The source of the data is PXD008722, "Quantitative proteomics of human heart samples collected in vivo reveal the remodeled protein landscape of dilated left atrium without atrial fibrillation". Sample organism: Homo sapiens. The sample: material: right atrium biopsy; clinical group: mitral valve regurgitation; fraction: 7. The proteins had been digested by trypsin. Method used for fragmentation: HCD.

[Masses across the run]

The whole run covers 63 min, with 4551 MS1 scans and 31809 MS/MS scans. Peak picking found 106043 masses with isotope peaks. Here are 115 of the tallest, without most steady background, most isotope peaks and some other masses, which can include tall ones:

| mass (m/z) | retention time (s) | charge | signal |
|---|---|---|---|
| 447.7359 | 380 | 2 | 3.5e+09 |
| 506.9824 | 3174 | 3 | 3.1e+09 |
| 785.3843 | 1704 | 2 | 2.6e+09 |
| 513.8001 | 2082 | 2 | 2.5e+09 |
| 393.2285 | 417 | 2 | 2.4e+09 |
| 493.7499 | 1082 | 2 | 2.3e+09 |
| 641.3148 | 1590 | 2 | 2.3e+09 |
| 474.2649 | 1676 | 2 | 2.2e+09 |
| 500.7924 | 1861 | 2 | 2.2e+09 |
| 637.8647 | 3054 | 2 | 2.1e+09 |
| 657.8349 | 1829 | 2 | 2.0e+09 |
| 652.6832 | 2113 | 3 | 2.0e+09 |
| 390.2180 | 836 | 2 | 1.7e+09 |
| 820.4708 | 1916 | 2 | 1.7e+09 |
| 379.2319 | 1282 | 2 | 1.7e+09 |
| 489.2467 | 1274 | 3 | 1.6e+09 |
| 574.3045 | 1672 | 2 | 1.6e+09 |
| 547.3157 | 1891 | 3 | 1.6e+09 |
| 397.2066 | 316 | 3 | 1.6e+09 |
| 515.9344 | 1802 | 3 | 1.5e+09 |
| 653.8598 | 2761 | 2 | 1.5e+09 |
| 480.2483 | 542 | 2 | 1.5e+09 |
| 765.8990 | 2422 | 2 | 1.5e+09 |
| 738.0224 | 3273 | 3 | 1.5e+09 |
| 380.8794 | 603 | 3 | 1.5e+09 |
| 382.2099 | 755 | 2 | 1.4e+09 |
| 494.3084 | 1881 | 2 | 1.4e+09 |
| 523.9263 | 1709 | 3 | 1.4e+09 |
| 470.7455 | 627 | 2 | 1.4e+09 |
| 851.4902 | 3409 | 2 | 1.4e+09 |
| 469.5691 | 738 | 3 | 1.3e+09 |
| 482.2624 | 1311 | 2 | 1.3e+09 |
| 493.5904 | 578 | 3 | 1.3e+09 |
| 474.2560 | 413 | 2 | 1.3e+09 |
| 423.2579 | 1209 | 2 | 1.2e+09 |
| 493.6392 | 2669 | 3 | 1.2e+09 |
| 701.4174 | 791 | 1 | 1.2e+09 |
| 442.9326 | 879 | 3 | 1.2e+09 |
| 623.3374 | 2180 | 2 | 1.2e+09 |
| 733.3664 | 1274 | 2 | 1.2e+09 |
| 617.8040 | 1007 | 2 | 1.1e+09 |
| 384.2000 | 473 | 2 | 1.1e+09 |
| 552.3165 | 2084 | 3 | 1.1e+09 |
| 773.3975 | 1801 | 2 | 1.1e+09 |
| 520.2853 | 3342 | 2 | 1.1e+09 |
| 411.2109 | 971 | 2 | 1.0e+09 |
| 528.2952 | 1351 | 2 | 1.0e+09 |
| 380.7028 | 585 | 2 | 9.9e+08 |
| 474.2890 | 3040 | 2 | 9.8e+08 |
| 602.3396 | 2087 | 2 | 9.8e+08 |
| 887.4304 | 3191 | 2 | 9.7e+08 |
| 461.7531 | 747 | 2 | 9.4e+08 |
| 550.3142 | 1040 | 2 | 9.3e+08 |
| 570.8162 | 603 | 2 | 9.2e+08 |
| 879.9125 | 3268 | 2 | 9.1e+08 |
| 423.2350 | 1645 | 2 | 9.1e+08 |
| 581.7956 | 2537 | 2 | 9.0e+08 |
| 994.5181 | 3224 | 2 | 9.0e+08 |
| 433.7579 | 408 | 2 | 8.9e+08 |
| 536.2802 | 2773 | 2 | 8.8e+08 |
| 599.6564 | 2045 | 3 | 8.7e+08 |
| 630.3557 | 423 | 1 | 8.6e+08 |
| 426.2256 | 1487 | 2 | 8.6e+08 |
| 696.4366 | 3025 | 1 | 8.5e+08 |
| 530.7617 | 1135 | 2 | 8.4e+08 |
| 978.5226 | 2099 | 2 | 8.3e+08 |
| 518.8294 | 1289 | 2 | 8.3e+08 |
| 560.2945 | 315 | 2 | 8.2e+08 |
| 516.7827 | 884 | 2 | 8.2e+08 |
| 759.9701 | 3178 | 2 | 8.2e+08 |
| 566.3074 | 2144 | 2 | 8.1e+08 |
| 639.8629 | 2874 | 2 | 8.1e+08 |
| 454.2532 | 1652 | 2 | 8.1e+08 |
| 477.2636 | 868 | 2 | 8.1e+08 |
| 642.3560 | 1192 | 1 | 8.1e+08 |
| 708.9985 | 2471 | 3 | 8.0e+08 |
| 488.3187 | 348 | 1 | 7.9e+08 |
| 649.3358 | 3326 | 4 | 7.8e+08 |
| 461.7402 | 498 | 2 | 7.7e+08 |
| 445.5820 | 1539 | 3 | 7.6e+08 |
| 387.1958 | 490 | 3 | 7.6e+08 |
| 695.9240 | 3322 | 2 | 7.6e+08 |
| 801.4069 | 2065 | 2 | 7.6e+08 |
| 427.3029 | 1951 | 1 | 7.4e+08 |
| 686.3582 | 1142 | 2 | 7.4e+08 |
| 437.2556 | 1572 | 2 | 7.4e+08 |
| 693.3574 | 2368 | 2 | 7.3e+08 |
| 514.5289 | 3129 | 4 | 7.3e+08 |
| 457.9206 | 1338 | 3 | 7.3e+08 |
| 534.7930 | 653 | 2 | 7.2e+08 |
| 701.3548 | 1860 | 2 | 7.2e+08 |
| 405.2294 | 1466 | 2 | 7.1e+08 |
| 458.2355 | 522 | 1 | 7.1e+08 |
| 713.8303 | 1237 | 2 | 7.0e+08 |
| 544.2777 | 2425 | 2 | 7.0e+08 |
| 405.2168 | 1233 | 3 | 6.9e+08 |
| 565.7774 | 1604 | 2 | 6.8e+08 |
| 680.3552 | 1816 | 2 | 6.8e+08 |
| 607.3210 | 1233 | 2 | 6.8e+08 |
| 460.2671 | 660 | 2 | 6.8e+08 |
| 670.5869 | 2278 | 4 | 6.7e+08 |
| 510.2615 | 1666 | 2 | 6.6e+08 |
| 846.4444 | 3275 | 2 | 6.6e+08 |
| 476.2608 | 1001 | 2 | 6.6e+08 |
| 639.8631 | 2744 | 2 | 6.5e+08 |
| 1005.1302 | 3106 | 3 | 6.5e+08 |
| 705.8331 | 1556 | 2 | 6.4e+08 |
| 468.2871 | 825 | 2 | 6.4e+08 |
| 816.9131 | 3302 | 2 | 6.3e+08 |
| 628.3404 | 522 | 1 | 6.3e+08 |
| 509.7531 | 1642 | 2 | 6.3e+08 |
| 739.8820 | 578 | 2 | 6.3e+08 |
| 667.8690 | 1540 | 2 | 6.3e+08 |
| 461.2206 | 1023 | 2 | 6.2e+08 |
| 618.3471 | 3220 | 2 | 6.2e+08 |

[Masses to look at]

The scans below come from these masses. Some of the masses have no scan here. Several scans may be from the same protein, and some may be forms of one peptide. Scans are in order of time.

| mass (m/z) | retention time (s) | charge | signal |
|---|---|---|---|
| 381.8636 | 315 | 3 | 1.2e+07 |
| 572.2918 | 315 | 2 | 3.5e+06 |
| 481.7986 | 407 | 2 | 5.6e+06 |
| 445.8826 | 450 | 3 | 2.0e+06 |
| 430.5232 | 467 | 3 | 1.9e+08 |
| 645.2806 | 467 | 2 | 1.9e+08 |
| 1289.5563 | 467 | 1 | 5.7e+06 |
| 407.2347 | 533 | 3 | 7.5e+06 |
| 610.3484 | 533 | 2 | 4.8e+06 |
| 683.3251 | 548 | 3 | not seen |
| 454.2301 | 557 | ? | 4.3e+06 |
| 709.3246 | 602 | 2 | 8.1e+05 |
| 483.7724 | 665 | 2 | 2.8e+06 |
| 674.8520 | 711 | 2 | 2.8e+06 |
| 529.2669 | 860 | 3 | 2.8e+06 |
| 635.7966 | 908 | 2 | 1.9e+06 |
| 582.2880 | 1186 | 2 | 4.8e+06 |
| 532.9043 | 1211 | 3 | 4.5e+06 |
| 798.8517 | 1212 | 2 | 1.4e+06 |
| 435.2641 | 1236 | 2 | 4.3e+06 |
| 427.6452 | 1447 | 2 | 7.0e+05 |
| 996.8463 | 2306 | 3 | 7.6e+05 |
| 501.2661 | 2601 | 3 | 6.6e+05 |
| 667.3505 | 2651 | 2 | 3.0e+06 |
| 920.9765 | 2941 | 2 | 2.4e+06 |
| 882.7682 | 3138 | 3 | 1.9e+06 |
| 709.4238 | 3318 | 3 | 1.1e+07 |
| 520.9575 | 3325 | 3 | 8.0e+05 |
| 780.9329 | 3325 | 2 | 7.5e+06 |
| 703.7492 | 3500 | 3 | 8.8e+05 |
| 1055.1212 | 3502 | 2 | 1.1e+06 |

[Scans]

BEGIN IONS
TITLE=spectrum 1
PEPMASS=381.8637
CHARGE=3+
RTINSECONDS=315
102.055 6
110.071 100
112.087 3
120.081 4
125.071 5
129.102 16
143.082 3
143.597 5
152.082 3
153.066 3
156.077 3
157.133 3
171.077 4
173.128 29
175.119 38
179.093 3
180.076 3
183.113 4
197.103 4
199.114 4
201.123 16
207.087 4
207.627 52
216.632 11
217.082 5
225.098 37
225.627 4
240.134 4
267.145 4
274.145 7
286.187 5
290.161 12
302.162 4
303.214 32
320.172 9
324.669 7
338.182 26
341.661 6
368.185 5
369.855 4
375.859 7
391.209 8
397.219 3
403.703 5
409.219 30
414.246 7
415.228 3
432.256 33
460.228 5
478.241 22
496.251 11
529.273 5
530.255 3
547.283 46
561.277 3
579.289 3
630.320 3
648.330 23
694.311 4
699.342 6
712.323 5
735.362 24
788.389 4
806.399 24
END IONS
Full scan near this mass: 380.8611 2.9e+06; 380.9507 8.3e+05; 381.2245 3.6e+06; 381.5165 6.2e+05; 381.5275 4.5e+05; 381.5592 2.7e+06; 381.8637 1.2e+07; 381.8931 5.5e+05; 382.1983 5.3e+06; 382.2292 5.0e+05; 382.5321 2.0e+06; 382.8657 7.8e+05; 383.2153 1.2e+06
Potential peptides:
* HSLASTDEKR (confident)
Protein: Prolow-density lipoprotein receptor-related protein 1 (LRP1, Q07954)
Identified fragments: y1 at 175.119, y2 at 303.214, y3 at 432.256, y3++ at 216.632, y4 at 547.283, y4++ at 274.145, y5 at 648.330, y5++ at 324.669, y6 at 735.362, y6++ at 368.185, y7 at 806.399, y7++ at 403.703, b2 at 225.098, b3 at 338.182, b4 at 409.219, b5 at 496.251, b7 at 712.323, y2-NH3 at 286.187, y2-NH3++ at 143.597, y3-H2O at 414.246, y3-NH3 at 415.228, y3-H2O++ at 207.627, y4-H2O at 529.273, y4-NH3 at 530.255, y5-H2O at 630.320, y7-H2O at 788.389, b2-H2O at 207.087, b3-H2O at 320.172, b4-H2O at 391.209, b5-H2O at 478.241, b6-H2O at 579.289, b7-H2O at 694.311, a2 at 197.103, prec-H2O+++ at 375.859, int. SL-CO at 173.128, int. SL-H2O at 183.113, int. SL at 201.123, int. TD at 217.082, Imm-E at 102.055, Imm-H at 110.071, Imm-R-NH3 at 112.087

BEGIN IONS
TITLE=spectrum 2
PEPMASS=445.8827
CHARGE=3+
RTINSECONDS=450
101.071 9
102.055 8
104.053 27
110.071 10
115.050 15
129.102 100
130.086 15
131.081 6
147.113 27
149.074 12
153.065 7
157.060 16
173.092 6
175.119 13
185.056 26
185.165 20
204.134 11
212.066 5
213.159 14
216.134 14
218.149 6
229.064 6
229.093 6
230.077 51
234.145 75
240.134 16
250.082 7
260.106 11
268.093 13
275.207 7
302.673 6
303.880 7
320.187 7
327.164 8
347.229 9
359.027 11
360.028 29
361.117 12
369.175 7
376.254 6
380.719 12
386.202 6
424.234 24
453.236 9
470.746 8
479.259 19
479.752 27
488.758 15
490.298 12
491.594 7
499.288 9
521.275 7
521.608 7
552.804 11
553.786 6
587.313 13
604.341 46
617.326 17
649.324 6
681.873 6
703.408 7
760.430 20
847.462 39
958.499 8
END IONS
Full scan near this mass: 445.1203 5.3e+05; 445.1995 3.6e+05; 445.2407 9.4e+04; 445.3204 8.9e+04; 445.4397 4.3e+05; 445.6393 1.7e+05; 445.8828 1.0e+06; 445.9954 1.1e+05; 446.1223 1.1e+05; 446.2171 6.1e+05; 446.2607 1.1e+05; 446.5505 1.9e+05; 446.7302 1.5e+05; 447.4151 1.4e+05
Potential peptides:
* NN(deam)MQSGVNNTKK (possible)
* N(deam)NMQSGVNNTKK (unlikely)
These differ only in where the modification sits.
Protein: NADH dehydrogenase [ubiquinone] iron-sulfur protein 4, mitochondrial (NDUFS4, O43181)
Identified fragments under the best match: y1 at 147.113, y2 at 275.207, y3 at 376.254, y4 at 490.298, y5 at 604.341, y5++ at 302.673, y6 at 703.408, y7 at 760.430, y7++ at 380.719, y8 at 847.462, y8++ at 424.234, y10++ at 553.786, b2 at 230.077, b3 at 361.117, y1-H2O at 129.102, y1-NH3 at 130.086, y5-NH3 at 587.313, y9-NH3 at 958.499, y9-H2O++ at 479.259, y9-NH3++ at 479.752, b2-H2O at 212.066, Imm-Q at 101.071, Imm-M at 104.053

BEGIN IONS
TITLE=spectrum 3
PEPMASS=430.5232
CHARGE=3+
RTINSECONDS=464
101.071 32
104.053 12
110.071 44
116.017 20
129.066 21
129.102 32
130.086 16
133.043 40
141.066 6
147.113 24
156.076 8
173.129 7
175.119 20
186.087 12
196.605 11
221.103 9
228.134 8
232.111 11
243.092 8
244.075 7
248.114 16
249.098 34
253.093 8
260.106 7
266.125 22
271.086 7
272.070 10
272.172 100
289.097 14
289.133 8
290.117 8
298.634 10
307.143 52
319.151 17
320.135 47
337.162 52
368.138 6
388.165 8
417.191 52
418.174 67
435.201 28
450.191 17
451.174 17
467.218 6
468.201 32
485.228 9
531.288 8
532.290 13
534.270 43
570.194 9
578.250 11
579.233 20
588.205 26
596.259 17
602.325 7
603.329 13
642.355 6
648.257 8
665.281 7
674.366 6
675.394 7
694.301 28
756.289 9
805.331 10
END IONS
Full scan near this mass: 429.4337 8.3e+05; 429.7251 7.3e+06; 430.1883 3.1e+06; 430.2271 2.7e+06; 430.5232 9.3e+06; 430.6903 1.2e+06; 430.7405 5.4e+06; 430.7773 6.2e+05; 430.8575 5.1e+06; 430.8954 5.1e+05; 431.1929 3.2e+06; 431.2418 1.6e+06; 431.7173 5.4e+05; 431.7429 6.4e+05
Potential peptides:
* QHAMQC(cam)VQC(cam)K (confident)
Protein: Four and a half LIM domains protein 2 (FHL2, Q14192)
Identified fragments: y1 at 147.113, y2 at 307.143, y3 at 435.201, y4 at 534.270, y5 at 694.301, b2 at 266.125, b3 at 337.162, b4 at 468.201, b5 at 596.259, b5++ at 298.634, b6 at 756.289, y1-H2O at 129.102, y1-NH3 at 130.086, y2-H2O at 289.133, y2-NH3 at 290.117, y3-H2O at 417.191, y3-NH3 at 418.174, y6-NH3 at 805.331, b2-H2O at 248.114, b2-NH3 at 249.098, b3-H2O at 319.151, b3-NH3 at 320.135, b4-H2O at 450.191, b4-NH3 at 451.174, b5-H2O at 578.250, b5-NH3 at 579.233, a1 at 101.071, int. VQ at 228.134, int. MQ-CO at 232.111, int. MQ at 260.106, int. QC(cam) at 289.097, int. QC(cam)V at 388.165, Imm-M at 104.053, Imm-H at 110.071, Imm-C(cam) at 133.043

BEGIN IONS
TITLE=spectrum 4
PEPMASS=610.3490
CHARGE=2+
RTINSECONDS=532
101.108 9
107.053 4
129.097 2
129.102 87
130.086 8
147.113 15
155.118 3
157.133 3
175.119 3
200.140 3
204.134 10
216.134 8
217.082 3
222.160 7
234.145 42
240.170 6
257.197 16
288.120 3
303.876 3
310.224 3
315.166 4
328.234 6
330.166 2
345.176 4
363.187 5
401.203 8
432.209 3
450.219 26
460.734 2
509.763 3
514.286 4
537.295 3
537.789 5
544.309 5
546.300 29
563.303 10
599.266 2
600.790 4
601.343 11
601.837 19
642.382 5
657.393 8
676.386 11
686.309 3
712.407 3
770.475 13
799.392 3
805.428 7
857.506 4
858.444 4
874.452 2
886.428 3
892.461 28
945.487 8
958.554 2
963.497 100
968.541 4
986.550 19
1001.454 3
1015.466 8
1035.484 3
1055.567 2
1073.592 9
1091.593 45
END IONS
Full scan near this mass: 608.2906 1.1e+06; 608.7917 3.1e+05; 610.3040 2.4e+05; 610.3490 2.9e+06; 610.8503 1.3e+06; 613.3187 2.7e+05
Potential peptides:
* KKASELISESK (confident)
Protein: Nebulin-related-anchoring protein (NRAP, Q86VF7)
Identified fragments: y1 at 147.113, y2 at 234.145, y3 at 363.187, y4 at 450.219, y5 at 563.303, y6 at 676.386, y7 at 805.428, y8 at 892.461, y9 at 963.497, y10 at 1091.593, y10++ at 546.300, b2 at 257.197, b3 at 328.234, b5 at 544.309, b6 at 657.393, b7 at 770.475, b8 at 857.506, b9 at 986.550, b10 at 1073.592, b10++ at 537.295, y1-H2O at 129.102, y1-NH3 at 130.086, y2-H2O at 216.134, y3-H2O at 345.176, y4-H2O at 432.209, y8-H2O at 874.452, y9-H2O at 945.487, y10-NH3++ at 537.789, b2-NH3 at 240.170, b3-H2O at 310.224, b9-H2O at 968.541, b10-H2O at 1055.567, a1 at 101.108, a9 at 958.554, prec-H2O++ at 601.343, prec-NH3++ at 601.837, int. KA at 200.140, int. SE at 217.082, int. ASE at 288.120, int. SEL at 330.166, int. ASEL at 401.203

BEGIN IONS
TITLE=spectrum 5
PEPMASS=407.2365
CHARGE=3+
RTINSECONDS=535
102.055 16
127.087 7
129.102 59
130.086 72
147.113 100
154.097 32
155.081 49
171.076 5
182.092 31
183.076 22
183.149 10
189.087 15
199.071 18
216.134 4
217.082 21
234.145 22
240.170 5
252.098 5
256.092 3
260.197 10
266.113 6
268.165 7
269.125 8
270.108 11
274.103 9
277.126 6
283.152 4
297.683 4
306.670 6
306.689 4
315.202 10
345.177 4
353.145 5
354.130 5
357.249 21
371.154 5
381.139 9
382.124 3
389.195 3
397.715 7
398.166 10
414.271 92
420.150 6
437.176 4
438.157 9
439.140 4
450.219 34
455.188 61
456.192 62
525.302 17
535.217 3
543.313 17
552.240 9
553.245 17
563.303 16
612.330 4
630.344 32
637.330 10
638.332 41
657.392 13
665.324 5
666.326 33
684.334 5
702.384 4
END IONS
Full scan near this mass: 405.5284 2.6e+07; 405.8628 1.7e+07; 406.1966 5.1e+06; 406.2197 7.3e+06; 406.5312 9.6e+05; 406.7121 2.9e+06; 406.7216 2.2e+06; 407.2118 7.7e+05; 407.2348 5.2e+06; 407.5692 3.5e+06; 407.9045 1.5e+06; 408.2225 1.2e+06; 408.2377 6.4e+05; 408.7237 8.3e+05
Same neutral mass as scan 4, at another charge and at about the same time. The peaks in common include scan 4's b6, y1, y2, y4 and y5.
Potential peptides:
* KKASELISESK (probable)
Protein: Nebulin-related-anchoring protein (NRAP, Q86VF7)
Identified fragments: y1 at 147.113, y2 at 234.145, y4 at 450.219, y5 at 563.303, b2++ at 129.102, b6 at 657.392, y1-NH3 at 130.086, y2-H2O at 216.134, y3-H2O at 345.177, b2-NH3 at 240.170, Imm-E at 102.055

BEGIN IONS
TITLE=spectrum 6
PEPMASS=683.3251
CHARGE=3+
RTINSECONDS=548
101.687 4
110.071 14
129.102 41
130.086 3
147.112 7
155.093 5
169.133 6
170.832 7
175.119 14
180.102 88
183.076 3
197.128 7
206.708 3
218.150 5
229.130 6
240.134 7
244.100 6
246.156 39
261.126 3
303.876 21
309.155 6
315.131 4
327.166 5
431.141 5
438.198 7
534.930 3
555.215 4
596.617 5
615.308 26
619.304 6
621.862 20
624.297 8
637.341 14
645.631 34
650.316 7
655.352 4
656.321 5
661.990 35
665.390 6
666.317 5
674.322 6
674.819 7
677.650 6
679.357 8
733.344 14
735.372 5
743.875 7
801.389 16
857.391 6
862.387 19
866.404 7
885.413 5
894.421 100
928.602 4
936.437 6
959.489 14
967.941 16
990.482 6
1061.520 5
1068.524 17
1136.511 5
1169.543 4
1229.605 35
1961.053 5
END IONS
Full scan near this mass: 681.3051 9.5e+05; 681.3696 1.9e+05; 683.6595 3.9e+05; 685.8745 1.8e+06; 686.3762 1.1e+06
Potential peptides:
* LM(ox)GEDEKPAAKENSEGAGAK (confident)
Protein: Prefoldin subunit 2 (PFDN2, Q9UHV9)
Identified fragments: y1 at 147.112, y2 at 218.150, y7 at 619.304, y8 at 733.344, y9 at 862.387, y10 at 990.482, y11 at 1061.520, y13 at 1229.605, y13++ at 615.308, y14++ at 679.357, y15++ at 743.875, y16++ at 801.389, y18++ at 894.421, y18+++ at 596.617, y19++ at 967.941, y19+++ at 645.631, b2 at 261.126, y1-H2O at 129.102, y1-NH3 at 130.086, y17-NH3++ at 857.391, y18-H2O++ at 885.413, b2-CH4SO at 197.128, b11-NH3 at 1169.543, prec-CH4SO+++ at 661.990, prec-NH3+++ at 677.650, int. PAA at 240.134, int. EGAG at 315.131, int. GEDE at 431.141

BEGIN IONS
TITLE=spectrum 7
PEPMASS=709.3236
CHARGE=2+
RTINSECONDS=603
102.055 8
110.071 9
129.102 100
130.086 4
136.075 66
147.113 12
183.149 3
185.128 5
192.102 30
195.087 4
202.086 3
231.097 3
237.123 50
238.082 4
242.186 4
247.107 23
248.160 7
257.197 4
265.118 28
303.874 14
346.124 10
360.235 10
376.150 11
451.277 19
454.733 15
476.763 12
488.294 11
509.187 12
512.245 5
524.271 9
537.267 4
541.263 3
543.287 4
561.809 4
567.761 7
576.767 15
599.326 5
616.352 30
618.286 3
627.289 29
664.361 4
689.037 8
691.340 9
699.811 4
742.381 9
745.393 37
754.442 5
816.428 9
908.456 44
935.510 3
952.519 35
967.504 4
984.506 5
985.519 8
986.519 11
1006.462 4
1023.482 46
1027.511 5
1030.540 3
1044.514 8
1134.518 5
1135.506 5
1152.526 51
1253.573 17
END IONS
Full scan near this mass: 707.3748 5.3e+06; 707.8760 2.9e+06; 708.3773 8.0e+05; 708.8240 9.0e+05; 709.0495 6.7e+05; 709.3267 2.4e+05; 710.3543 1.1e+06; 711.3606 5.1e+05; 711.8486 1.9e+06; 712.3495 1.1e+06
Potential peptides:
* YTEDYEQQRGK via the M+1 peak (confident)
Protein: Nebulin-related-anchoring protein (NRAP, Q86VF7)
Identified fragments: y1 at 147.113, y3 at 360.235, y4 at 488.294, y5 at 616.352, y6 at 745.393, y7 at 908.456, y7++ at 454.733, y8 at 1023.482, y8++ at 512.245, y9 at 1152.526, y9++ at 576.767, y10 at 1253.573, y10++ at 627.289, b2 at 265.118, b4 at 509.187, y1-H2O at 129.102, y1-NH3 at 130.086, y5-NH3 at 599.326, y8-NH3 at 1006.462, y9-H2O at 1134.518, y9-NH3 at 1135.506, y9-H2O++ at 567.761, y10-H2O++ at 618.286, b2-H2O at 247.107, b3-H2O at 376.150, a2 at 237.123, prec-H2O++ at 699.811, int. TE at 231.097, int. TED at 346.124, Imm-E at 102.055, Imm-Y at 136.075

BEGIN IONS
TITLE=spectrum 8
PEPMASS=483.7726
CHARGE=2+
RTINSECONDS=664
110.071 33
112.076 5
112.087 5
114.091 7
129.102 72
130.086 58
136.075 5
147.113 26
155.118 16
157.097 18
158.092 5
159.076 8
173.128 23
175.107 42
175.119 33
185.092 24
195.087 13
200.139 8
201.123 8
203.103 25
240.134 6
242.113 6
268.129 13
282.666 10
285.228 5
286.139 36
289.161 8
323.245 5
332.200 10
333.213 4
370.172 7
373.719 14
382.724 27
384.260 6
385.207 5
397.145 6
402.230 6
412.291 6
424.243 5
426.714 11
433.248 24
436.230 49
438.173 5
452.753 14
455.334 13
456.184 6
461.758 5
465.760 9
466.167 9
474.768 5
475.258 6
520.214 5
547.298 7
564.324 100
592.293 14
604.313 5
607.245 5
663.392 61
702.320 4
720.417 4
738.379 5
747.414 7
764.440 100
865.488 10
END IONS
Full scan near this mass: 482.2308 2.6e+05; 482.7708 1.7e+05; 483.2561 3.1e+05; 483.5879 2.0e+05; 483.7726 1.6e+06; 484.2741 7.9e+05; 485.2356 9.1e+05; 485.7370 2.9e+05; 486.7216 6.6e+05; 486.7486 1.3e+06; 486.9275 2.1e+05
Potential peptides:
* TTTVKFNR (confident)
Protein: Programmed cell death protein 5 (PDCD5, O14737)
Identified fragments: y1 at 175.119, y2 at 289.161, y3 at 436.230, y4 at 564.324, y4++ at 282.666, y5 at 663.392, y5++ at 332.200, y6 at 764.440, y6++ at 382.724, y7 at 865.488, y7++ at 433.248, b2 at 203.103, y1-NH3 at 158.092, y4-NH3 at 547.298, y6-NH3 at 747.414, y6-H2O++ at 373.719, y7-H2O++ at 424.243, b2-H2O at 185.092, b3-H2O at 286.139, b4-H2O at 385.207, a2 at 175.107, prec-H2O++ at 474.768, prec-NH3++ at 475.258, int. TV-CO at 173.128, int. TV at 201.123, Imm-R-NH3 at 112.087

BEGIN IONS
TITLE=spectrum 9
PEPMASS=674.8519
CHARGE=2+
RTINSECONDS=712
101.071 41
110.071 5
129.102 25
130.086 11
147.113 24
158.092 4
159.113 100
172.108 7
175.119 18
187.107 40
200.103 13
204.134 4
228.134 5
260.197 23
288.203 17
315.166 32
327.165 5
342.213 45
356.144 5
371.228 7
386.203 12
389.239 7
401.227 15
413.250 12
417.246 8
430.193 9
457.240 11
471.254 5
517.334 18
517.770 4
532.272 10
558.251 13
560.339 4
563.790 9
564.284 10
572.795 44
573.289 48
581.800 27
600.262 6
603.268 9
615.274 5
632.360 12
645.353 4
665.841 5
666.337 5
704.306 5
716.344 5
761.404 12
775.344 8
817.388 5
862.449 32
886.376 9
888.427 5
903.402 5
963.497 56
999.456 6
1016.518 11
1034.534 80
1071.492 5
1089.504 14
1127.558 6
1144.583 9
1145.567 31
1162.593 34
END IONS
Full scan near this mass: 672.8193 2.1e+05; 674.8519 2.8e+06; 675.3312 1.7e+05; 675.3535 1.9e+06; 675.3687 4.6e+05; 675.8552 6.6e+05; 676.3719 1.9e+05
Potential peptides:
* SVQATTEN(deam)KELK (confident)
Protein: Delta(3,5)-Delta(2,4)-dienoyl-CoA isomerase, mitochondrial (ECH1, Q13011)
Identified fragments: y1 at 147.113, y2 at 260.197, y3 at 389.239, y4 at 517.334, y5 at 632.360, y6 at 761.404, y7 at 862.449, y8 at 963.497, y9 at 1034.534, y9++ at 517.770, y10 at 1162.593, y10++ at 581.800, b2 at 187.107, b3 at 315.166, b4 at 386.203, b10 at 1089.504, y1-H2O at 129.102, y1-NH3 at 130.086, y3-H2O at 371.228, y9-H2O at 1016.518, y10-H2O at 1144.583, y10-NH3 at 1145.567, y10-H2O++ at 572.795, y10-NH3++ at 573.289, b10-H2O at 1071.492, a2 at 159.113, prec-H2O++ at 665.841, prec-NH3++ at 666.337, int. QA-CO at 172.108, int. QA at 200.103, int. VQ at 228.134, Imm-Q at 101.071

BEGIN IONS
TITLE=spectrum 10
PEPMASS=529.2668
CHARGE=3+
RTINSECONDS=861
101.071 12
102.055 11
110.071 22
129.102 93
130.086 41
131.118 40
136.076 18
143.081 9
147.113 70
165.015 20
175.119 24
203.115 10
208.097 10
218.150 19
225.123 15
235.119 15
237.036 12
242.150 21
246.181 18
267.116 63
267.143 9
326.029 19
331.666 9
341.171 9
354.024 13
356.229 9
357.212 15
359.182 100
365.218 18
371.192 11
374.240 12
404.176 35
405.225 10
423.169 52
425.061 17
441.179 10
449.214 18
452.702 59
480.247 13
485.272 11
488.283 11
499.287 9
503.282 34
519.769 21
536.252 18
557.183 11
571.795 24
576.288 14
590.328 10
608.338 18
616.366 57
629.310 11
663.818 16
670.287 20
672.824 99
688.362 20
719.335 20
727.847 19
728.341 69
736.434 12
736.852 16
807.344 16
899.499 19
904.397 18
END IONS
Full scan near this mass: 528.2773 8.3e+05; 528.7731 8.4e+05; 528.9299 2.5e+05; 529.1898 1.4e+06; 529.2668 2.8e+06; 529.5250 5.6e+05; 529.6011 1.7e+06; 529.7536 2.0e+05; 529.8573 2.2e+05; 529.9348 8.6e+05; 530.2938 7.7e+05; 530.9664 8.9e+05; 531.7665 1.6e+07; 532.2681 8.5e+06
Potential peptides:
* LQSDNEYKKDFAK (confident)
Protein: Nebulin-related-anchoring protein (NRAP, Q86VF7)
Identified fragments: y1 at 147.113, y2 at 218.150, y3 at 365.218, y4 at 480.247, y5 at 608.338, y6 at 736.434, y7 at 899.499, y9++ at 571.795, y10++ at 629.310, y11++ at 672.824, y12++ at 736.852, b2 at 242.150, y1-H2O at 129.102, y1-NH3 at 130.086, y5-H2O at 590.328, y11-H2O++ at 663.818, y12-H2O++ at 727.847, y12-NH3++ at 728.341, b2-NH3 at 225.123, Imm-Q at 101.071, Imm-E at 102.055, Imm-Y at 136.076

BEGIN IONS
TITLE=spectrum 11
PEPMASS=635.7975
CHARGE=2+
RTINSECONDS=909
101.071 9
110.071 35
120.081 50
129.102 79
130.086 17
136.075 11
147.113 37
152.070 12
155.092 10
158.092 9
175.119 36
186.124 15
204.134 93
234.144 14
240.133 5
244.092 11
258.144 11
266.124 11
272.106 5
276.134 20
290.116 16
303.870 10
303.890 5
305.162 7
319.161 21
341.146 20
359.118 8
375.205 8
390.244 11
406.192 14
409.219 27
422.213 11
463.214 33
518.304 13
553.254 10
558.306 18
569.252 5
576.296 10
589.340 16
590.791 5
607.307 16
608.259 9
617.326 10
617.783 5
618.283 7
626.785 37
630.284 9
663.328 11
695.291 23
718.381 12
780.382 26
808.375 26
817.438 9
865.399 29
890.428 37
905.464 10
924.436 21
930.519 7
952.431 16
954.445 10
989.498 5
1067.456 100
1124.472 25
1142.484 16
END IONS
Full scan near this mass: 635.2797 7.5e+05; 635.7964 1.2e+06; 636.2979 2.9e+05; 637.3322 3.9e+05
Potential peptides:
* C(cam)RSGFSLGSDGK (confident)
Protein: Prolow-density lipoprotein receptor-related protein 1 (LRP1, Q07954)
Identified fragments: y1 at 147.113, y2 at 204.134, y3 at 319.161, y4 at 406.192, y5 at 463.214, y6 at 576.296, y7 at 663.328, y10 at 954.445, b5 at 608.259, b6 at 695.291, b7 at 808.375, b8 at 865.399, b9 at 952.431, b10 at 1067.456, b11 at 1124.472, y1-H2O at 129.102, y1-NH3 at 130.086, y2-H2O at 186.124, a7 at 780.382, a9 at 924.436, prec-H2O++ at 626.785, int. SLG-H2O at 240.133, int. SLG at 258.144, Imm-F at 120.081
Likely co-fragmented peptide: HQGVM(ox)VGM(ox)GQKDSYVGDEAQSKR (4+, m/z 635.55): y1 at 175.119, b2 at 266.124, y3 at 390.244, b4 at 422.213, y4 at 518.304, b5 at 569.252, y5 at 589.340, y6 at 718.381, y8 at 890.428, y9 at 989.498

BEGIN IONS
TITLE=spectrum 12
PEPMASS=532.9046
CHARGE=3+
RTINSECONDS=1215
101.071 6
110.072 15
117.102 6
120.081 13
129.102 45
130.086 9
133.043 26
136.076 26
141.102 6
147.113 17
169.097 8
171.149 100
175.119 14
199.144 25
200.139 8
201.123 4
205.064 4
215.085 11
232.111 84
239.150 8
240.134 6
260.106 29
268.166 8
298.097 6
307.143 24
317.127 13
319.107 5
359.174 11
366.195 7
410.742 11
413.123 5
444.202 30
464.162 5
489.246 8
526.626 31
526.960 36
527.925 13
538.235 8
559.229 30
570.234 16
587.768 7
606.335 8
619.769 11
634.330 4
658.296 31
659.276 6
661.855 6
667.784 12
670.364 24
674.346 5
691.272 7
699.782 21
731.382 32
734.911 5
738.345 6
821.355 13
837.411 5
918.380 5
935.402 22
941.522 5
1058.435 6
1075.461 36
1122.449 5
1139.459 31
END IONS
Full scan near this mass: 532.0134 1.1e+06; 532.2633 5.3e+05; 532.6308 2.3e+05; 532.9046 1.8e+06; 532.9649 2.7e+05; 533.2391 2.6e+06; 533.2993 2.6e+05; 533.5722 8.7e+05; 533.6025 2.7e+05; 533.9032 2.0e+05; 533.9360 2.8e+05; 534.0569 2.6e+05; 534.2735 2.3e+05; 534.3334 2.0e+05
Potential peptides:
* VVC(cam)VGM(ox)NYVDHC(cam)K (confident)
Protein: Oxaloacetate tautomerase FAHD2B, mitochondrial (FAHD2B, Q6P2I3) (or a close relative)
Identified fragments: y1 at 147.113, y2 at 307.143, y3 at 444.202, y4 at 559.229, y5 at 658.296, y6 at 821.355, y7 at 935.402, y9 at 1139.459, y9++ at 570.234, y10++ at 619.769, y11++ at 699.782, b2 at 199.144, b3 at 359.174, y1-H2O at 129.102, y1-NH3 at 130.086, y7-NH3 at 918.380, y9-CH4SO at 1075.461, y9-CH4SO++ at 538.235, y10-CH4SO++ at 587.768, y11-CH4SO++ at 667.784, y11-NH3++ at 691.272, a2 at 171.149, int. GM(ox) at 205.064, int. VC(cam)-CO at 232.111, int. VC(cam) at 260.106, int. HC(cam) at 298.097, int. C(cam)VG at 317.127, int. GM(ox)N at 319.107, int. DHC(cam) at 413.123, int. C(cam)VGM(ox) at 464.162, Imm-H at 110.072, Imm-C(cam) at 133.043, Imm-Y at 136.076

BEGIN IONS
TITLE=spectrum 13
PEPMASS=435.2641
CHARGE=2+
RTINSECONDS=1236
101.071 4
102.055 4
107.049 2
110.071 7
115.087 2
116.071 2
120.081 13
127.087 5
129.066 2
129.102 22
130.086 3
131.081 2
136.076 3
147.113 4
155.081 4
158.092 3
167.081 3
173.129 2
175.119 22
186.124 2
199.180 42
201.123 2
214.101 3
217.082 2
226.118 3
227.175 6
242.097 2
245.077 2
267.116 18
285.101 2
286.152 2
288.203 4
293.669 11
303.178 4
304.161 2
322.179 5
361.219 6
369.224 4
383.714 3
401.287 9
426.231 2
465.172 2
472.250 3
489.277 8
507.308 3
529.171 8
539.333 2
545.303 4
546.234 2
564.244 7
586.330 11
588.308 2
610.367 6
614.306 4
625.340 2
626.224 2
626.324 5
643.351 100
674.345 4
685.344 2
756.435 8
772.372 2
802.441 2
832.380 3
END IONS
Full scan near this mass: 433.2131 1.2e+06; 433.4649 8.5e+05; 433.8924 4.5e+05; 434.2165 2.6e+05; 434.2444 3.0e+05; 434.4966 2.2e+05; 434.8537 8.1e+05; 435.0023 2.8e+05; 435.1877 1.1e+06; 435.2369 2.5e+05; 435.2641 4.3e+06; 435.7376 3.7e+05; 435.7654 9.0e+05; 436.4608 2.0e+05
Potential peptides:
* LIGPQSVR (confident)
Protein: Nebulin-related-anchoring protein (NRAP, Q86VF7)
Identified fragments: y1 at 175.119, y3 at 361.219, y4 at 489.277, y5 at 586.330, y5++ at 293.669, y6 at 643.351, y6++ at 322.179, y7 at 756.435, b2 at 227.175, y1-NH3 at 158.092, y4-NH3 at 472.250, y6-H2O at 625.340, y6-NH3 at 626.324, a2 at 199.180, int. GP-CO at 127.087, int. GP at 155.081, int. PQ at 226.118, Imm-Q at 101.071

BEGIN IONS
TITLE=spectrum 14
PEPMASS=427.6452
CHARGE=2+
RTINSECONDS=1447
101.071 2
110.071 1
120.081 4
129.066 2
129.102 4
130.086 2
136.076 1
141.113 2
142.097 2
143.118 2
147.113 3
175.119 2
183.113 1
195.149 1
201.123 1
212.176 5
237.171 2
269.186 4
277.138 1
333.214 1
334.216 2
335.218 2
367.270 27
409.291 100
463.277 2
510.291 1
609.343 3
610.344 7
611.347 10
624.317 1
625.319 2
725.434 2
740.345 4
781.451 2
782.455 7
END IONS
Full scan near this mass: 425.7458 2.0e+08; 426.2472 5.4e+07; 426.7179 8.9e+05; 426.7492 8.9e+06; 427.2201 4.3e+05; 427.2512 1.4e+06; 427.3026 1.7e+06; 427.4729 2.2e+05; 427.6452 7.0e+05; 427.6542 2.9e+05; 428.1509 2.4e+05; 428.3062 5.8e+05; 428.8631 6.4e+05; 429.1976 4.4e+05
Potential peptides: none found

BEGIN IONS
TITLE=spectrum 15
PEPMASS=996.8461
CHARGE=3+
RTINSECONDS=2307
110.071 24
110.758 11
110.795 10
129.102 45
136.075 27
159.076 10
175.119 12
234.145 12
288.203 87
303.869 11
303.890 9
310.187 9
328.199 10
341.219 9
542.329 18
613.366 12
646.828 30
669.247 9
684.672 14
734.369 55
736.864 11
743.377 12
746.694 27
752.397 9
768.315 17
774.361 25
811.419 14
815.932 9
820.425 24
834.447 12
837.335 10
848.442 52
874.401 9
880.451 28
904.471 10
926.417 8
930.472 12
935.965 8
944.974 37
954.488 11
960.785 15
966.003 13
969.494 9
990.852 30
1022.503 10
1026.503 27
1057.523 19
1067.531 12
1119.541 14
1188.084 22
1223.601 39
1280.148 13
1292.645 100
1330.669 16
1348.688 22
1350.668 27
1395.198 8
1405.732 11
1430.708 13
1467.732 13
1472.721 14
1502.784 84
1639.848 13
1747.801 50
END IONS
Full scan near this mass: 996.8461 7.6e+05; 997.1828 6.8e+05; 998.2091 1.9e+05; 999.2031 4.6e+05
Potential peptides:
* KAQTLASNQDYKHPLPQYTSLAEDLR via the M+1 peak (confident)
Protein: Nebulin-related-anchoring protein (NRAP, Q86VF7)
Identified fragments: y1 at 175.119, y2 at 288.203, y8 at 904.471, y9 at 1067.531, y11 at 1292.645, y11++ at 646.828, y12 at 1405.732, y13 at 1502.784, y14 at 1639.848, y14++ at 820.425, y16++ at 966.003, y20++ at 1188.084, y21++ at 1223.601, y22++ at 1280.148, y23++ at 1330.669, b3 at 328.199, b5 at 542.329, b6 at 613.366, b10 at 1057.523, b12 at 1348.688, b13++ at 743.377, b15++ at 848.442, b24++ at 1350.668, y14-H2O++ at 811.419, b3-H2O at 310.187, b13-H2O at 1467.732, b13-H2O++ at 734.369, int. AS at 159.076, Imm-H at 110.071, Imm-Y at 136.075

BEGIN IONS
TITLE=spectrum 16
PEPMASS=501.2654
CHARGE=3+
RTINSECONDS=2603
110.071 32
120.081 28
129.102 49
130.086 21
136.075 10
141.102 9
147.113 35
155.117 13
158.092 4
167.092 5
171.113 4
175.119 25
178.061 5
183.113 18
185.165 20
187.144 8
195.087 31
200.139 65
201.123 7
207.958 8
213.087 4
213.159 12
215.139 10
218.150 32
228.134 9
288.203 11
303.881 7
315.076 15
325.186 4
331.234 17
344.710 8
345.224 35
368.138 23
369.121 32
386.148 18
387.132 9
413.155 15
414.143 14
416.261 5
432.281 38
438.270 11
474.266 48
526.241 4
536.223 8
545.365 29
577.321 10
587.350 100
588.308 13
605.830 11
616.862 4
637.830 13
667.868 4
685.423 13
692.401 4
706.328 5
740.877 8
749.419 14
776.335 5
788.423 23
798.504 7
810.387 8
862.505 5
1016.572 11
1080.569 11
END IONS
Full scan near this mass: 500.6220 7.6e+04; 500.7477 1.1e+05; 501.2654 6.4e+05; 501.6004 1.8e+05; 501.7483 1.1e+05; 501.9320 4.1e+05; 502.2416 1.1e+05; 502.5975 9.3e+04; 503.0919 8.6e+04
Potential peptides:
* NLGHW(diox)LGM(ox)ITLAK (probable)
Protein: CCR4-NOT transcription complex subunit 1 (CNOT1, A5YKK6)
Identified fragments: y1 at 147.113, y2 at 218.150, y3 at 331.234, y4 at 432.281, y5 at 545.365, y6 at 692.401, y7 at 749.419, y8 at 862.505, y9 at 1080.569, y11++ at 637.830, b2 at 228.134, b7 at 810.387, y1-H2O at 129.102, y1-NH3 at 130.086, y2-NH3 at 201.123, y7-CH4SO at 685.423, y8-CH4SO at 798.504, y9-CH4SO at 1016.572, y11-CH4SO++ at 605.830, a2 at 200.139, int. GHW(diox) at 413.155, int. LGHW(diox) at 526.241, Imm-H at 110.071

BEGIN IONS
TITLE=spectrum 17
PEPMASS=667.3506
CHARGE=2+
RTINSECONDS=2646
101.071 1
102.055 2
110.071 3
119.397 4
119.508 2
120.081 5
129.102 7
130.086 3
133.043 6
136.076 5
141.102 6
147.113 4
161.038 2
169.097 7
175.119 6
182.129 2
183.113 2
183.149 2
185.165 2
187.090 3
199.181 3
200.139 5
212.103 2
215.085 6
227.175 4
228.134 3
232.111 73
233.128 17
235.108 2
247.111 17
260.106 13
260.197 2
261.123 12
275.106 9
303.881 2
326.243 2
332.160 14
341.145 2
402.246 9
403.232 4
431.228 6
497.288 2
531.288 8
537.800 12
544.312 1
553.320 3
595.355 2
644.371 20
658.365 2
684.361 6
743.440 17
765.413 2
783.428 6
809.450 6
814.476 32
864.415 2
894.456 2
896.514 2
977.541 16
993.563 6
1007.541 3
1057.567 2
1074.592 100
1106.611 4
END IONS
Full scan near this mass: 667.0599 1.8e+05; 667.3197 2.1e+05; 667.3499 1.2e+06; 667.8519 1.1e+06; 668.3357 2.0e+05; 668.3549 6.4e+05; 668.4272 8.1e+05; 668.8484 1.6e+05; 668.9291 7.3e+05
Potential peptides:
* C(cam)VPYAVIEGAVR (confident)
Protein: Mitochondrial ubiquitin ligase activator of NFKB 1 (MUL1, Q969V5)
Identified fragments: y1 at 175.119, y4 at 402.246, y5 at 531.288, y6 at 644.371, y7 at 743.440, y8 at 814.476, y9 at 977.541, y10 at 1074.592, y10++ at 537.800, b2 at 260.106, y10-NH3 at 1057.567, a1 at 133.043, a2 at 232.111, int. GAV at 228.134, int. PY-CO at 233.128, int. YA at 235.108, int. PY at 261.123, int. PYA at 332.160, int. VPYA at 431.228, int. PYAVI at 544.312, Imm-E at 102.055, Imm-Y at 136.076

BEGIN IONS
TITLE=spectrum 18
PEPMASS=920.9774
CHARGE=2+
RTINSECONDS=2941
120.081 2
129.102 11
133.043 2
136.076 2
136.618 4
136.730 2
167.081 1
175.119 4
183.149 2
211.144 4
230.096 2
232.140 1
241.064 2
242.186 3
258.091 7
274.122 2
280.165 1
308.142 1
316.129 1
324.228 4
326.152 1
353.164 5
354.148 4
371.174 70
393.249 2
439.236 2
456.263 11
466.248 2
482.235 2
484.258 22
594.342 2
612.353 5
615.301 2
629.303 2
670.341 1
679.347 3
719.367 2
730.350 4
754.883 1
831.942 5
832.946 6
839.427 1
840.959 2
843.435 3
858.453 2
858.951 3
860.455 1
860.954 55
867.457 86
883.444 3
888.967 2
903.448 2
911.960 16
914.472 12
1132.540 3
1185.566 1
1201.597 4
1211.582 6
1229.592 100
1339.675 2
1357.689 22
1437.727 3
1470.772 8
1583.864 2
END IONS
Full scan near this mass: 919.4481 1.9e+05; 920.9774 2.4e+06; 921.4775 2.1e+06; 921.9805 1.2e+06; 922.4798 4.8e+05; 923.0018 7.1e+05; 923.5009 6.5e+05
Potential peptides: no reliable match

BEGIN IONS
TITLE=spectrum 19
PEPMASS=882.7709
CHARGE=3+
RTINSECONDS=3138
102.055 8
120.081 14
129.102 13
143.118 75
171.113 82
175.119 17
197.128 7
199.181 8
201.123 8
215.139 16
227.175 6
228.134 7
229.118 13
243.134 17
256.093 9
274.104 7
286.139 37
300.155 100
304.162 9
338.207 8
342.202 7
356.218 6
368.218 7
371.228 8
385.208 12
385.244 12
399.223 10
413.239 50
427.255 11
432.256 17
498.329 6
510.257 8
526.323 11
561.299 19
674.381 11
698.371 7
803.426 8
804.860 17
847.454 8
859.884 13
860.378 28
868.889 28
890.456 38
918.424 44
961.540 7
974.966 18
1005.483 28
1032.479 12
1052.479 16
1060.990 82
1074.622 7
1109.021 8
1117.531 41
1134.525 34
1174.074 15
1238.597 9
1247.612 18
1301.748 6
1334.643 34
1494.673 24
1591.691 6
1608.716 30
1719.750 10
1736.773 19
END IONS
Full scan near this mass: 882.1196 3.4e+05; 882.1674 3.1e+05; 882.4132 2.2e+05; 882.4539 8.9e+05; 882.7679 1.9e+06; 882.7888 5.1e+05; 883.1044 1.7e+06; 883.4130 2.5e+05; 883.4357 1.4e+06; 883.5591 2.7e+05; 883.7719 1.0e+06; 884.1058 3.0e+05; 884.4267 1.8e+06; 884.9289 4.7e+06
Potential peptides:
* AVELLGDIVQNC(cam)SLEDSQ(deam)IEKER (confident)
Protein: Cytochrome b-c1 complex subunit 1, mitochondrial (UQCRC1, P31930)
Identified fragments: y1 at 175.119, y2 at 304.162, y3 at 432.256, y4 at 561.299, y5 at 674.381, y6 at 803.426, y7 at 890.456, y8 at 1005.483, y9 at 1134.525, y10 at 1247.612, y11 at 1334.643, y12 at 1494.673, y13 at 1608.716, y13++ at 804.860, y14 at 1736.773, y14++ at 868.889, y15++ at 918.424, y16++ at 974.966, y17++ at 1032.479, y18++ at 1060.990, y19++ at 1117.531, y20++ at 1174.074, y21++ at 1238.597, b2 at 171.113, b3 at 300.155, b4 at 413.239, b5 at 526.323, b7 at 698.371, y13-NH3 at 1591.691, y14-NH3 at 1719.750, y14-H2O++ at 859.884, y14-NH3++ at 860.378, y18-NH3++ at 1052.479, y19-NH3++ at 1109.021, a2 at 143.118, a4 at 385.244, a5 at 498.329, int. LL-CO at 199.181, int. SL at 201.123, int. EL-CO at 215.139, int. LL at 227.175, int. VQ at 228.134, int. VE at 229.118, int. EL at 243.134, int. LGD at 286.139, int. ELL-H2O at 338.207, int. VEL at 342.202, int. ELL at 356.218, int. IEK at 371.228, int. GDIV at 385.208, int. LLGD at 399.223, Imm-E at 102.055

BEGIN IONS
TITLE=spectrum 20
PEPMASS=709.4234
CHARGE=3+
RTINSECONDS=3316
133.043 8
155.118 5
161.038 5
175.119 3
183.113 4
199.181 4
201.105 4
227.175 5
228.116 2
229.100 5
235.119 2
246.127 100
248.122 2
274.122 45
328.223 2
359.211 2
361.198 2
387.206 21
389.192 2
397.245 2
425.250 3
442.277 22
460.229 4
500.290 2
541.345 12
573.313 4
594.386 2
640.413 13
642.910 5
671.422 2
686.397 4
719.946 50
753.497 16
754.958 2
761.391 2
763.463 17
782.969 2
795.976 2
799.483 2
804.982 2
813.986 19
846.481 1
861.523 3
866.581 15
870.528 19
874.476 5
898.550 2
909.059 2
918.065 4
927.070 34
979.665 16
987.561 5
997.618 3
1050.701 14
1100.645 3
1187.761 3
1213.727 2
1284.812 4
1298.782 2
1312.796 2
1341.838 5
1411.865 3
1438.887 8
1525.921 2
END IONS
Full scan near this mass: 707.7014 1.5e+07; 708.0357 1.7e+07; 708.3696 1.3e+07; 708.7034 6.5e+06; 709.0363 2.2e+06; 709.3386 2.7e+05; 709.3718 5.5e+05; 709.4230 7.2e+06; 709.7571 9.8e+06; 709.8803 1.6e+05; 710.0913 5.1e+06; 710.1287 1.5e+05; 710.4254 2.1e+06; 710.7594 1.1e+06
Potential peptides:
* C(cam)ILLTSPGPHALLLVVPLGR (confident)
Protein: GTPase IMAP family member 4 (GIMAP4, Q9NUV9)
Identified fragments: y1 at 175.119, y4 at 442.277, y5 at 541.345, y6 at 640.413, y7 at 753.497, y8 at 866.581, y9 at 979.665, y10 at 1050.701, y11 at 1187.761, y11++ at 594.386, y12 at 1284.812, y12++ at 642.910, y13 at 1341.838, y13++ at 671.422, y14 at 1438.887, y14++ at 719.946, y15 at 1525.921, y15++ at 763.463, y16++ at 813.986, y17++ at 870.528, y18++ at 927.070, b2 at 274.122, b3 at 387.206, b4 at 500.290, y4-NH3 at 425.250, y16-H2O++ at 804.982, y17-H2O++ at 861.523, y18-H2O++ at 918.065, a1 at 133.043, a2 at 246.127, a3 at 359.211, int. IL-CO at 199.181, int. IL at 227.175, int. PH at 235.119, int. LLT at 328.223, int. PGPH at 389.192, int. PGPHA at 460.229, int. PGPHAL at 573.313

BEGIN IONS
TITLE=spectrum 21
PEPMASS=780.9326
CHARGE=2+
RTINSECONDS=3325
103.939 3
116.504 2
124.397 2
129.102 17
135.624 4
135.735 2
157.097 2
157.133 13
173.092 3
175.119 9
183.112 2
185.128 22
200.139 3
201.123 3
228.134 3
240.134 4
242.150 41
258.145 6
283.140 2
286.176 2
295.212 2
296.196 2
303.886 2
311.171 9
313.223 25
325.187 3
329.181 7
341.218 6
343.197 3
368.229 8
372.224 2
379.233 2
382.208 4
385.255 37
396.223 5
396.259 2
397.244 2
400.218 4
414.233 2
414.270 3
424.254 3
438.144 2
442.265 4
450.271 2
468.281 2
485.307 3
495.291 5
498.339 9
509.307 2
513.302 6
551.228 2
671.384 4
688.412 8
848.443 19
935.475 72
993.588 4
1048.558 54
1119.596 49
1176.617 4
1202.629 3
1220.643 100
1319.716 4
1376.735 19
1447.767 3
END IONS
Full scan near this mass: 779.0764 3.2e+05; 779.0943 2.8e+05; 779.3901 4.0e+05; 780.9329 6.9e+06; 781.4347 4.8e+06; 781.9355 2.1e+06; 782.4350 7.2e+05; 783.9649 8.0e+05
Potential peptides:
* LAGVTALSC(cam)W(kyn)LPLR (probable)
Protein: Acyl-protein thioesterase 1 (LYPLA1, O75608)
Identified fragments: y1 at 175.119, y3 at 385.255, y4 at 498.339, y5 at 688.412, y6 at 848.443, y7 at 935.475, y8 at 1048.558, y9 at 1119.596, y10 at 1220.643, y11 at 1319.716, y12 at 1376.735, y13 at 1447.767, b2 at 185.128, b3 at 242.150, b4 at 341.218, b5 at 442.265, b6 at 513.302, y3-NH3 at 368.229, y5-NH3 at 671.384, y10-H2O at 1202.629, b5-H2O at 424.254, b6-H2O at 495.291, a2 at 157.133, a4 at 313.223, a5 at 414.270, a6 at 485.307, int. GV-CO at 129.102, int. GV at 157.097, int. TA at 173.092, int. VT-H2O at 183.112, int. VT at 201.123, int. AGV at 228.134, int. GVT-H2O at 240.134, int. GVT at 258.145, int. TAL at 286.176, int. AGVT at 329.181, int. SC(cam)W(kyn) at 438.144, int. LSC(cam)W(kyn) at 551.228

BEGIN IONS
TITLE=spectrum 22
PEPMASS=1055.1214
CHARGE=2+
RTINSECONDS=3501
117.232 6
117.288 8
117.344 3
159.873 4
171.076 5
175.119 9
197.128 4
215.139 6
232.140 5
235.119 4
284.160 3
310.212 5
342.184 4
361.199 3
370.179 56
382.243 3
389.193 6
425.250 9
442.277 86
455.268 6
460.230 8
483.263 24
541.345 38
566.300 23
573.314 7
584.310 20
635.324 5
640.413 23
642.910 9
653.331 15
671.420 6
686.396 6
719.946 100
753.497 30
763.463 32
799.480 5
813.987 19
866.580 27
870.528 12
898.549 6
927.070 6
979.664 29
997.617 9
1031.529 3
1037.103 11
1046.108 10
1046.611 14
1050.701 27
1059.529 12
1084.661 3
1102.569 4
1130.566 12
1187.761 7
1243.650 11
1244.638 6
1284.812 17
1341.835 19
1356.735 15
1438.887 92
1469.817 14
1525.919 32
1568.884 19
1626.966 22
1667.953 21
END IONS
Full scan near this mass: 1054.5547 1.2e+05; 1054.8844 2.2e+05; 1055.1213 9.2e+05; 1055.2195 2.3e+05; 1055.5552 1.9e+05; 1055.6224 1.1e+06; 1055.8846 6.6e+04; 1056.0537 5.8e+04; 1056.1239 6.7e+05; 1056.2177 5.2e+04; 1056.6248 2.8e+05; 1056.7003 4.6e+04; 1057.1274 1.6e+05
Relative to scan 20, the neutral mass is about 17.02 Da lighter. Shared peaks include scan 20's y13++, y14, y14++, y15, y15++, y16++, y17++ and y18++. Shifted by that mass: scan 20's b3 to 370.179, b4 to 483.263.
Potential peptides:
* C(pyrocam)ILLTSPGPHALLLVVPLGR (likely)
Protein: GTPase IMAP family member 4 (GIMAP4, Q9NUV9), if the peptide is right
Identified fragments: y1 at 175.119, y2 at 232.140, y4 at 442.277, y5 at 541.345, y6 at 640.413, y7 at 753.497, y8 at 866.580, y9 at 979.664, y10 at 1050.701, y11 at 1187.761, y12 at 1284.812, y12++ at 642.910, y13 at 1341.835, y13++ at 671.420, y14 at 1438.887, y14++ at 719.946, y15 at 1525.919, y15++ at 763.463, y16 at 1626.966, y16++ at 813.987, y17++ at 870.528, y18++ at 927.070, b3 at 370.179, b4 at 483.263, b5 at 584.310, b10 at 1059.529, b11 at 1130.566, b12 at 1243.650, b13 at 1356.735, b14 at 1469.817, b15 at 1568.884, b16 at 1667.953, y4-NH3 at 425.250, b5-H2O at 566.300, b6-H2O at 653.331, a3 at 342.184, a4 at 455.268, a10 at 1031.529, a11 at 1102.569, prec-H2O++ at 1046.108, prec-NH3++ at 1046.611, int. VP at 197.128, int. LT at 215.139, int. PH at 235.119, int. VPL at 310.212, int. PGPH at 389.193, int. PGPHA at 460.230, int. PGPHAL at 573.314

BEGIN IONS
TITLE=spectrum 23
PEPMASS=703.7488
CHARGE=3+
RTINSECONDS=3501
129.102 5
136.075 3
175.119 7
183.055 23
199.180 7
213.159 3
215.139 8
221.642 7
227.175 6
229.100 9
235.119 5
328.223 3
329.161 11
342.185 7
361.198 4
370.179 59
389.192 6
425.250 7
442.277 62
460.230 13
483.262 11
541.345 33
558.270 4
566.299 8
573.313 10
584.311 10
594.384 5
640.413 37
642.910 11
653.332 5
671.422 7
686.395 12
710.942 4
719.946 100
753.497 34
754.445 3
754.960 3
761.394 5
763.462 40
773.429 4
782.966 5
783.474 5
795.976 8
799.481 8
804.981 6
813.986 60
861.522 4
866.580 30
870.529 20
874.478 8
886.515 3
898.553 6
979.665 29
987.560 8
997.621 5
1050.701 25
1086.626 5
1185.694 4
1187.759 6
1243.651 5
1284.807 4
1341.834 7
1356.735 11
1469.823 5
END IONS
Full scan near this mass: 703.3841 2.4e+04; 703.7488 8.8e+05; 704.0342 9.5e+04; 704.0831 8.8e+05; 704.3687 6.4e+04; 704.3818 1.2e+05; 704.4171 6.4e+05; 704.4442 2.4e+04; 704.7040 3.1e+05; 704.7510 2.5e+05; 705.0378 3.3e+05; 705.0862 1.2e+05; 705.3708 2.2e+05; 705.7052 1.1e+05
Compared with scan 20, the neutral mass is about 17.02 Da lighter. Shared peaks include that scan's y12, y12++, y13, y13++, y14++, y15++, y16++ and y17++. Shifted by that mass: scan 20's b3 to 370.179, b4 to 483.262.
Potential peptides:
* C(pyrocam)ILLTSPGPHALLLVVPLGR (likely)
Protein: GTPase IMAP family member 4 (GIMAP4, Q9NUV9), if the peptide is right
Identified fragments: y1 at 175.119, y4 at 442.277, y4++ at 221.642, y5 at 541.345, y6 at 640.413, y7 at 753.497, y8 at 866.580, y9 at 979.665, y10 at 1050.701, y11 at 1187.759, y11++ at 594.384, y12 at 1284.807, y12++ at 642.910, y13 at 1341.834, y13++ at 671.422, y14++ at 719.946, y15++ at 763.462, y16++ at 813.986, y17++ at 870.529, b3 at 370.179, b4 at 483.262, b5 at 584.311, b12 at 1243.651, b13 at 1356.735, b14 at 1469.823, y4-NH3 at 425.250, y16-H2O++ at 804.981, y17-H2O++ at 861.522, b5-H2O at 566.299, b6-H2O at 653.332, a2 at 229.100, a3 at 342.185, int. IL-CO at 199.180, int. LV at 213.159, int. LT at 215.139, int. IL at 227.175, int. PH at 235.119, int. LLT at 328.223, int. PGPH at 389.192, int. PGPHA at 460.230, int. PGPHAL at 573.313

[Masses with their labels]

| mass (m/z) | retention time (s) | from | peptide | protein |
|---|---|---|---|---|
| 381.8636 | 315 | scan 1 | HSLASTDEKR | LRP1 |
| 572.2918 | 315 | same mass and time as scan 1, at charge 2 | HSLASTDEKR | LRP1 |
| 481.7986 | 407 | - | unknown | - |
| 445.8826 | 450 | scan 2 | NN(deam)MQSGVNNTKK (site uncertain) | NDUFS4 |
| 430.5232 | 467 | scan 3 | QHAMQC(cam)VQC(cam)K | FHL2 |
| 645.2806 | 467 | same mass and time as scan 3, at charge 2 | QHAMQC(cam)VQC(cam)K | FHL2 |
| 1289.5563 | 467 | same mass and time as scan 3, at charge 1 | QHAMQC(cam)VQC(cam)K | FHL2 |
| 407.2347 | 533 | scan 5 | KKASELISESK | NRAP |
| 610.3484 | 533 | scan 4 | KKASELISESK | NRAP |
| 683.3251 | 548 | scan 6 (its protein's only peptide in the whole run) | LM(ox)GEDEKPAAKENSEGAGAK | PFDN2 (rests on one peptide) |
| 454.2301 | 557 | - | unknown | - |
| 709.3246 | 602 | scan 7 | YTEDYEQQRGK via the M+1 peak | NRAP |
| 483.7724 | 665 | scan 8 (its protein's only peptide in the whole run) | TTTVKFNR | PDCD5 (rests on one peptide) |
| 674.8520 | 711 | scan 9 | SVQATTEN(deam)KELK | ECH1 |
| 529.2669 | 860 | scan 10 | LQSDNEYKKDFAK | NRAP |
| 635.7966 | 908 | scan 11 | C(cam)RSGFSLGSDGK | LRP1 |
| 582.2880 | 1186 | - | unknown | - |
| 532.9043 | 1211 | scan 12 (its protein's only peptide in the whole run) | VVC(cam)VGM(ox)NYVDHC(cam)K | FAHD2B (or a close relative) (rests on one peptide) |
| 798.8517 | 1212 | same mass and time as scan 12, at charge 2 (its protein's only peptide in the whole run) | VVC(cam)VGM(ox)NYVDHC(cam)K | FAHD2B (or a close relative) (rests on one peptide) |
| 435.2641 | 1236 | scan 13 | LIGPQSVR | NRAP |
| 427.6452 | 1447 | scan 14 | unknown | - |
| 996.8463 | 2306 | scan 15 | KAQTLASNQDYKHPLPQYTSLAEDLR via the M+1 peak | NRAP |
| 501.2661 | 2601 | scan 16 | NLGHW(diox)LGM(ox)ITLAK | CNOT1 |
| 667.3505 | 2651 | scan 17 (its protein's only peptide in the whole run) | C(cam)VPYAVIEGAVR | MUL1 (rests on one peptide) |
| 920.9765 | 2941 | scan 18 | unknown | - |
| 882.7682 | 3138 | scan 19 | AVELLGDIVQNC(cam)SLEDSQ(deam)IEKER | UQCRC1 |
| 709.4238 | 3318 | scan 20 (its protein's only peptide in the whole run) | C(cam)ILLTSPGPHALLLVVPLGR | GIMAP4 (rests on one peptide) |
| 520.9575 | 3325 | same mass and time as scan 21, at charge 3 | LAGVTALSC(cam)W(kyn)LPLR | LYPLA1 |
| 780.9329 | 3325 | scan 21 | LAGVTALSC(cam)W(kyn)LPLR | LYPLA1 |
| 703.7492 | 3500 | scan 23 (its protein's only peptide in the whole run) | C(pyrocam)ILLTSPGPHALLLVVPLGR (uncertain) | GIMAP4, if the peptide is right (rests on one peptide) |
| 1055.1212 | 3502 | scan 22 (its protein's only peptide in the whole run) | C(pyrocam)ILLTSPGPHALLLVVPLGR (uncertain) | GIMAP4, if the peptide is right (rests on one peptide) |

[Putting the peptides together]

- Scans 1 and 11: 2 peptides of Prolow-density lipoprotein receptor-related protein 1 (LRP1, Q07954). These scans cover residues 506-517 and 4519-4528 of its 4544 residues.
- Scans 4, 5, 7, 10, 13 and 15: 5 peptides of Nebulin-related-anchoring protein (NRAP, Q86VF7). These scans cover residues 228-238, 1128-1153, 1193-1203, 1319-1326 and 1583-1595 of its 1730 residues.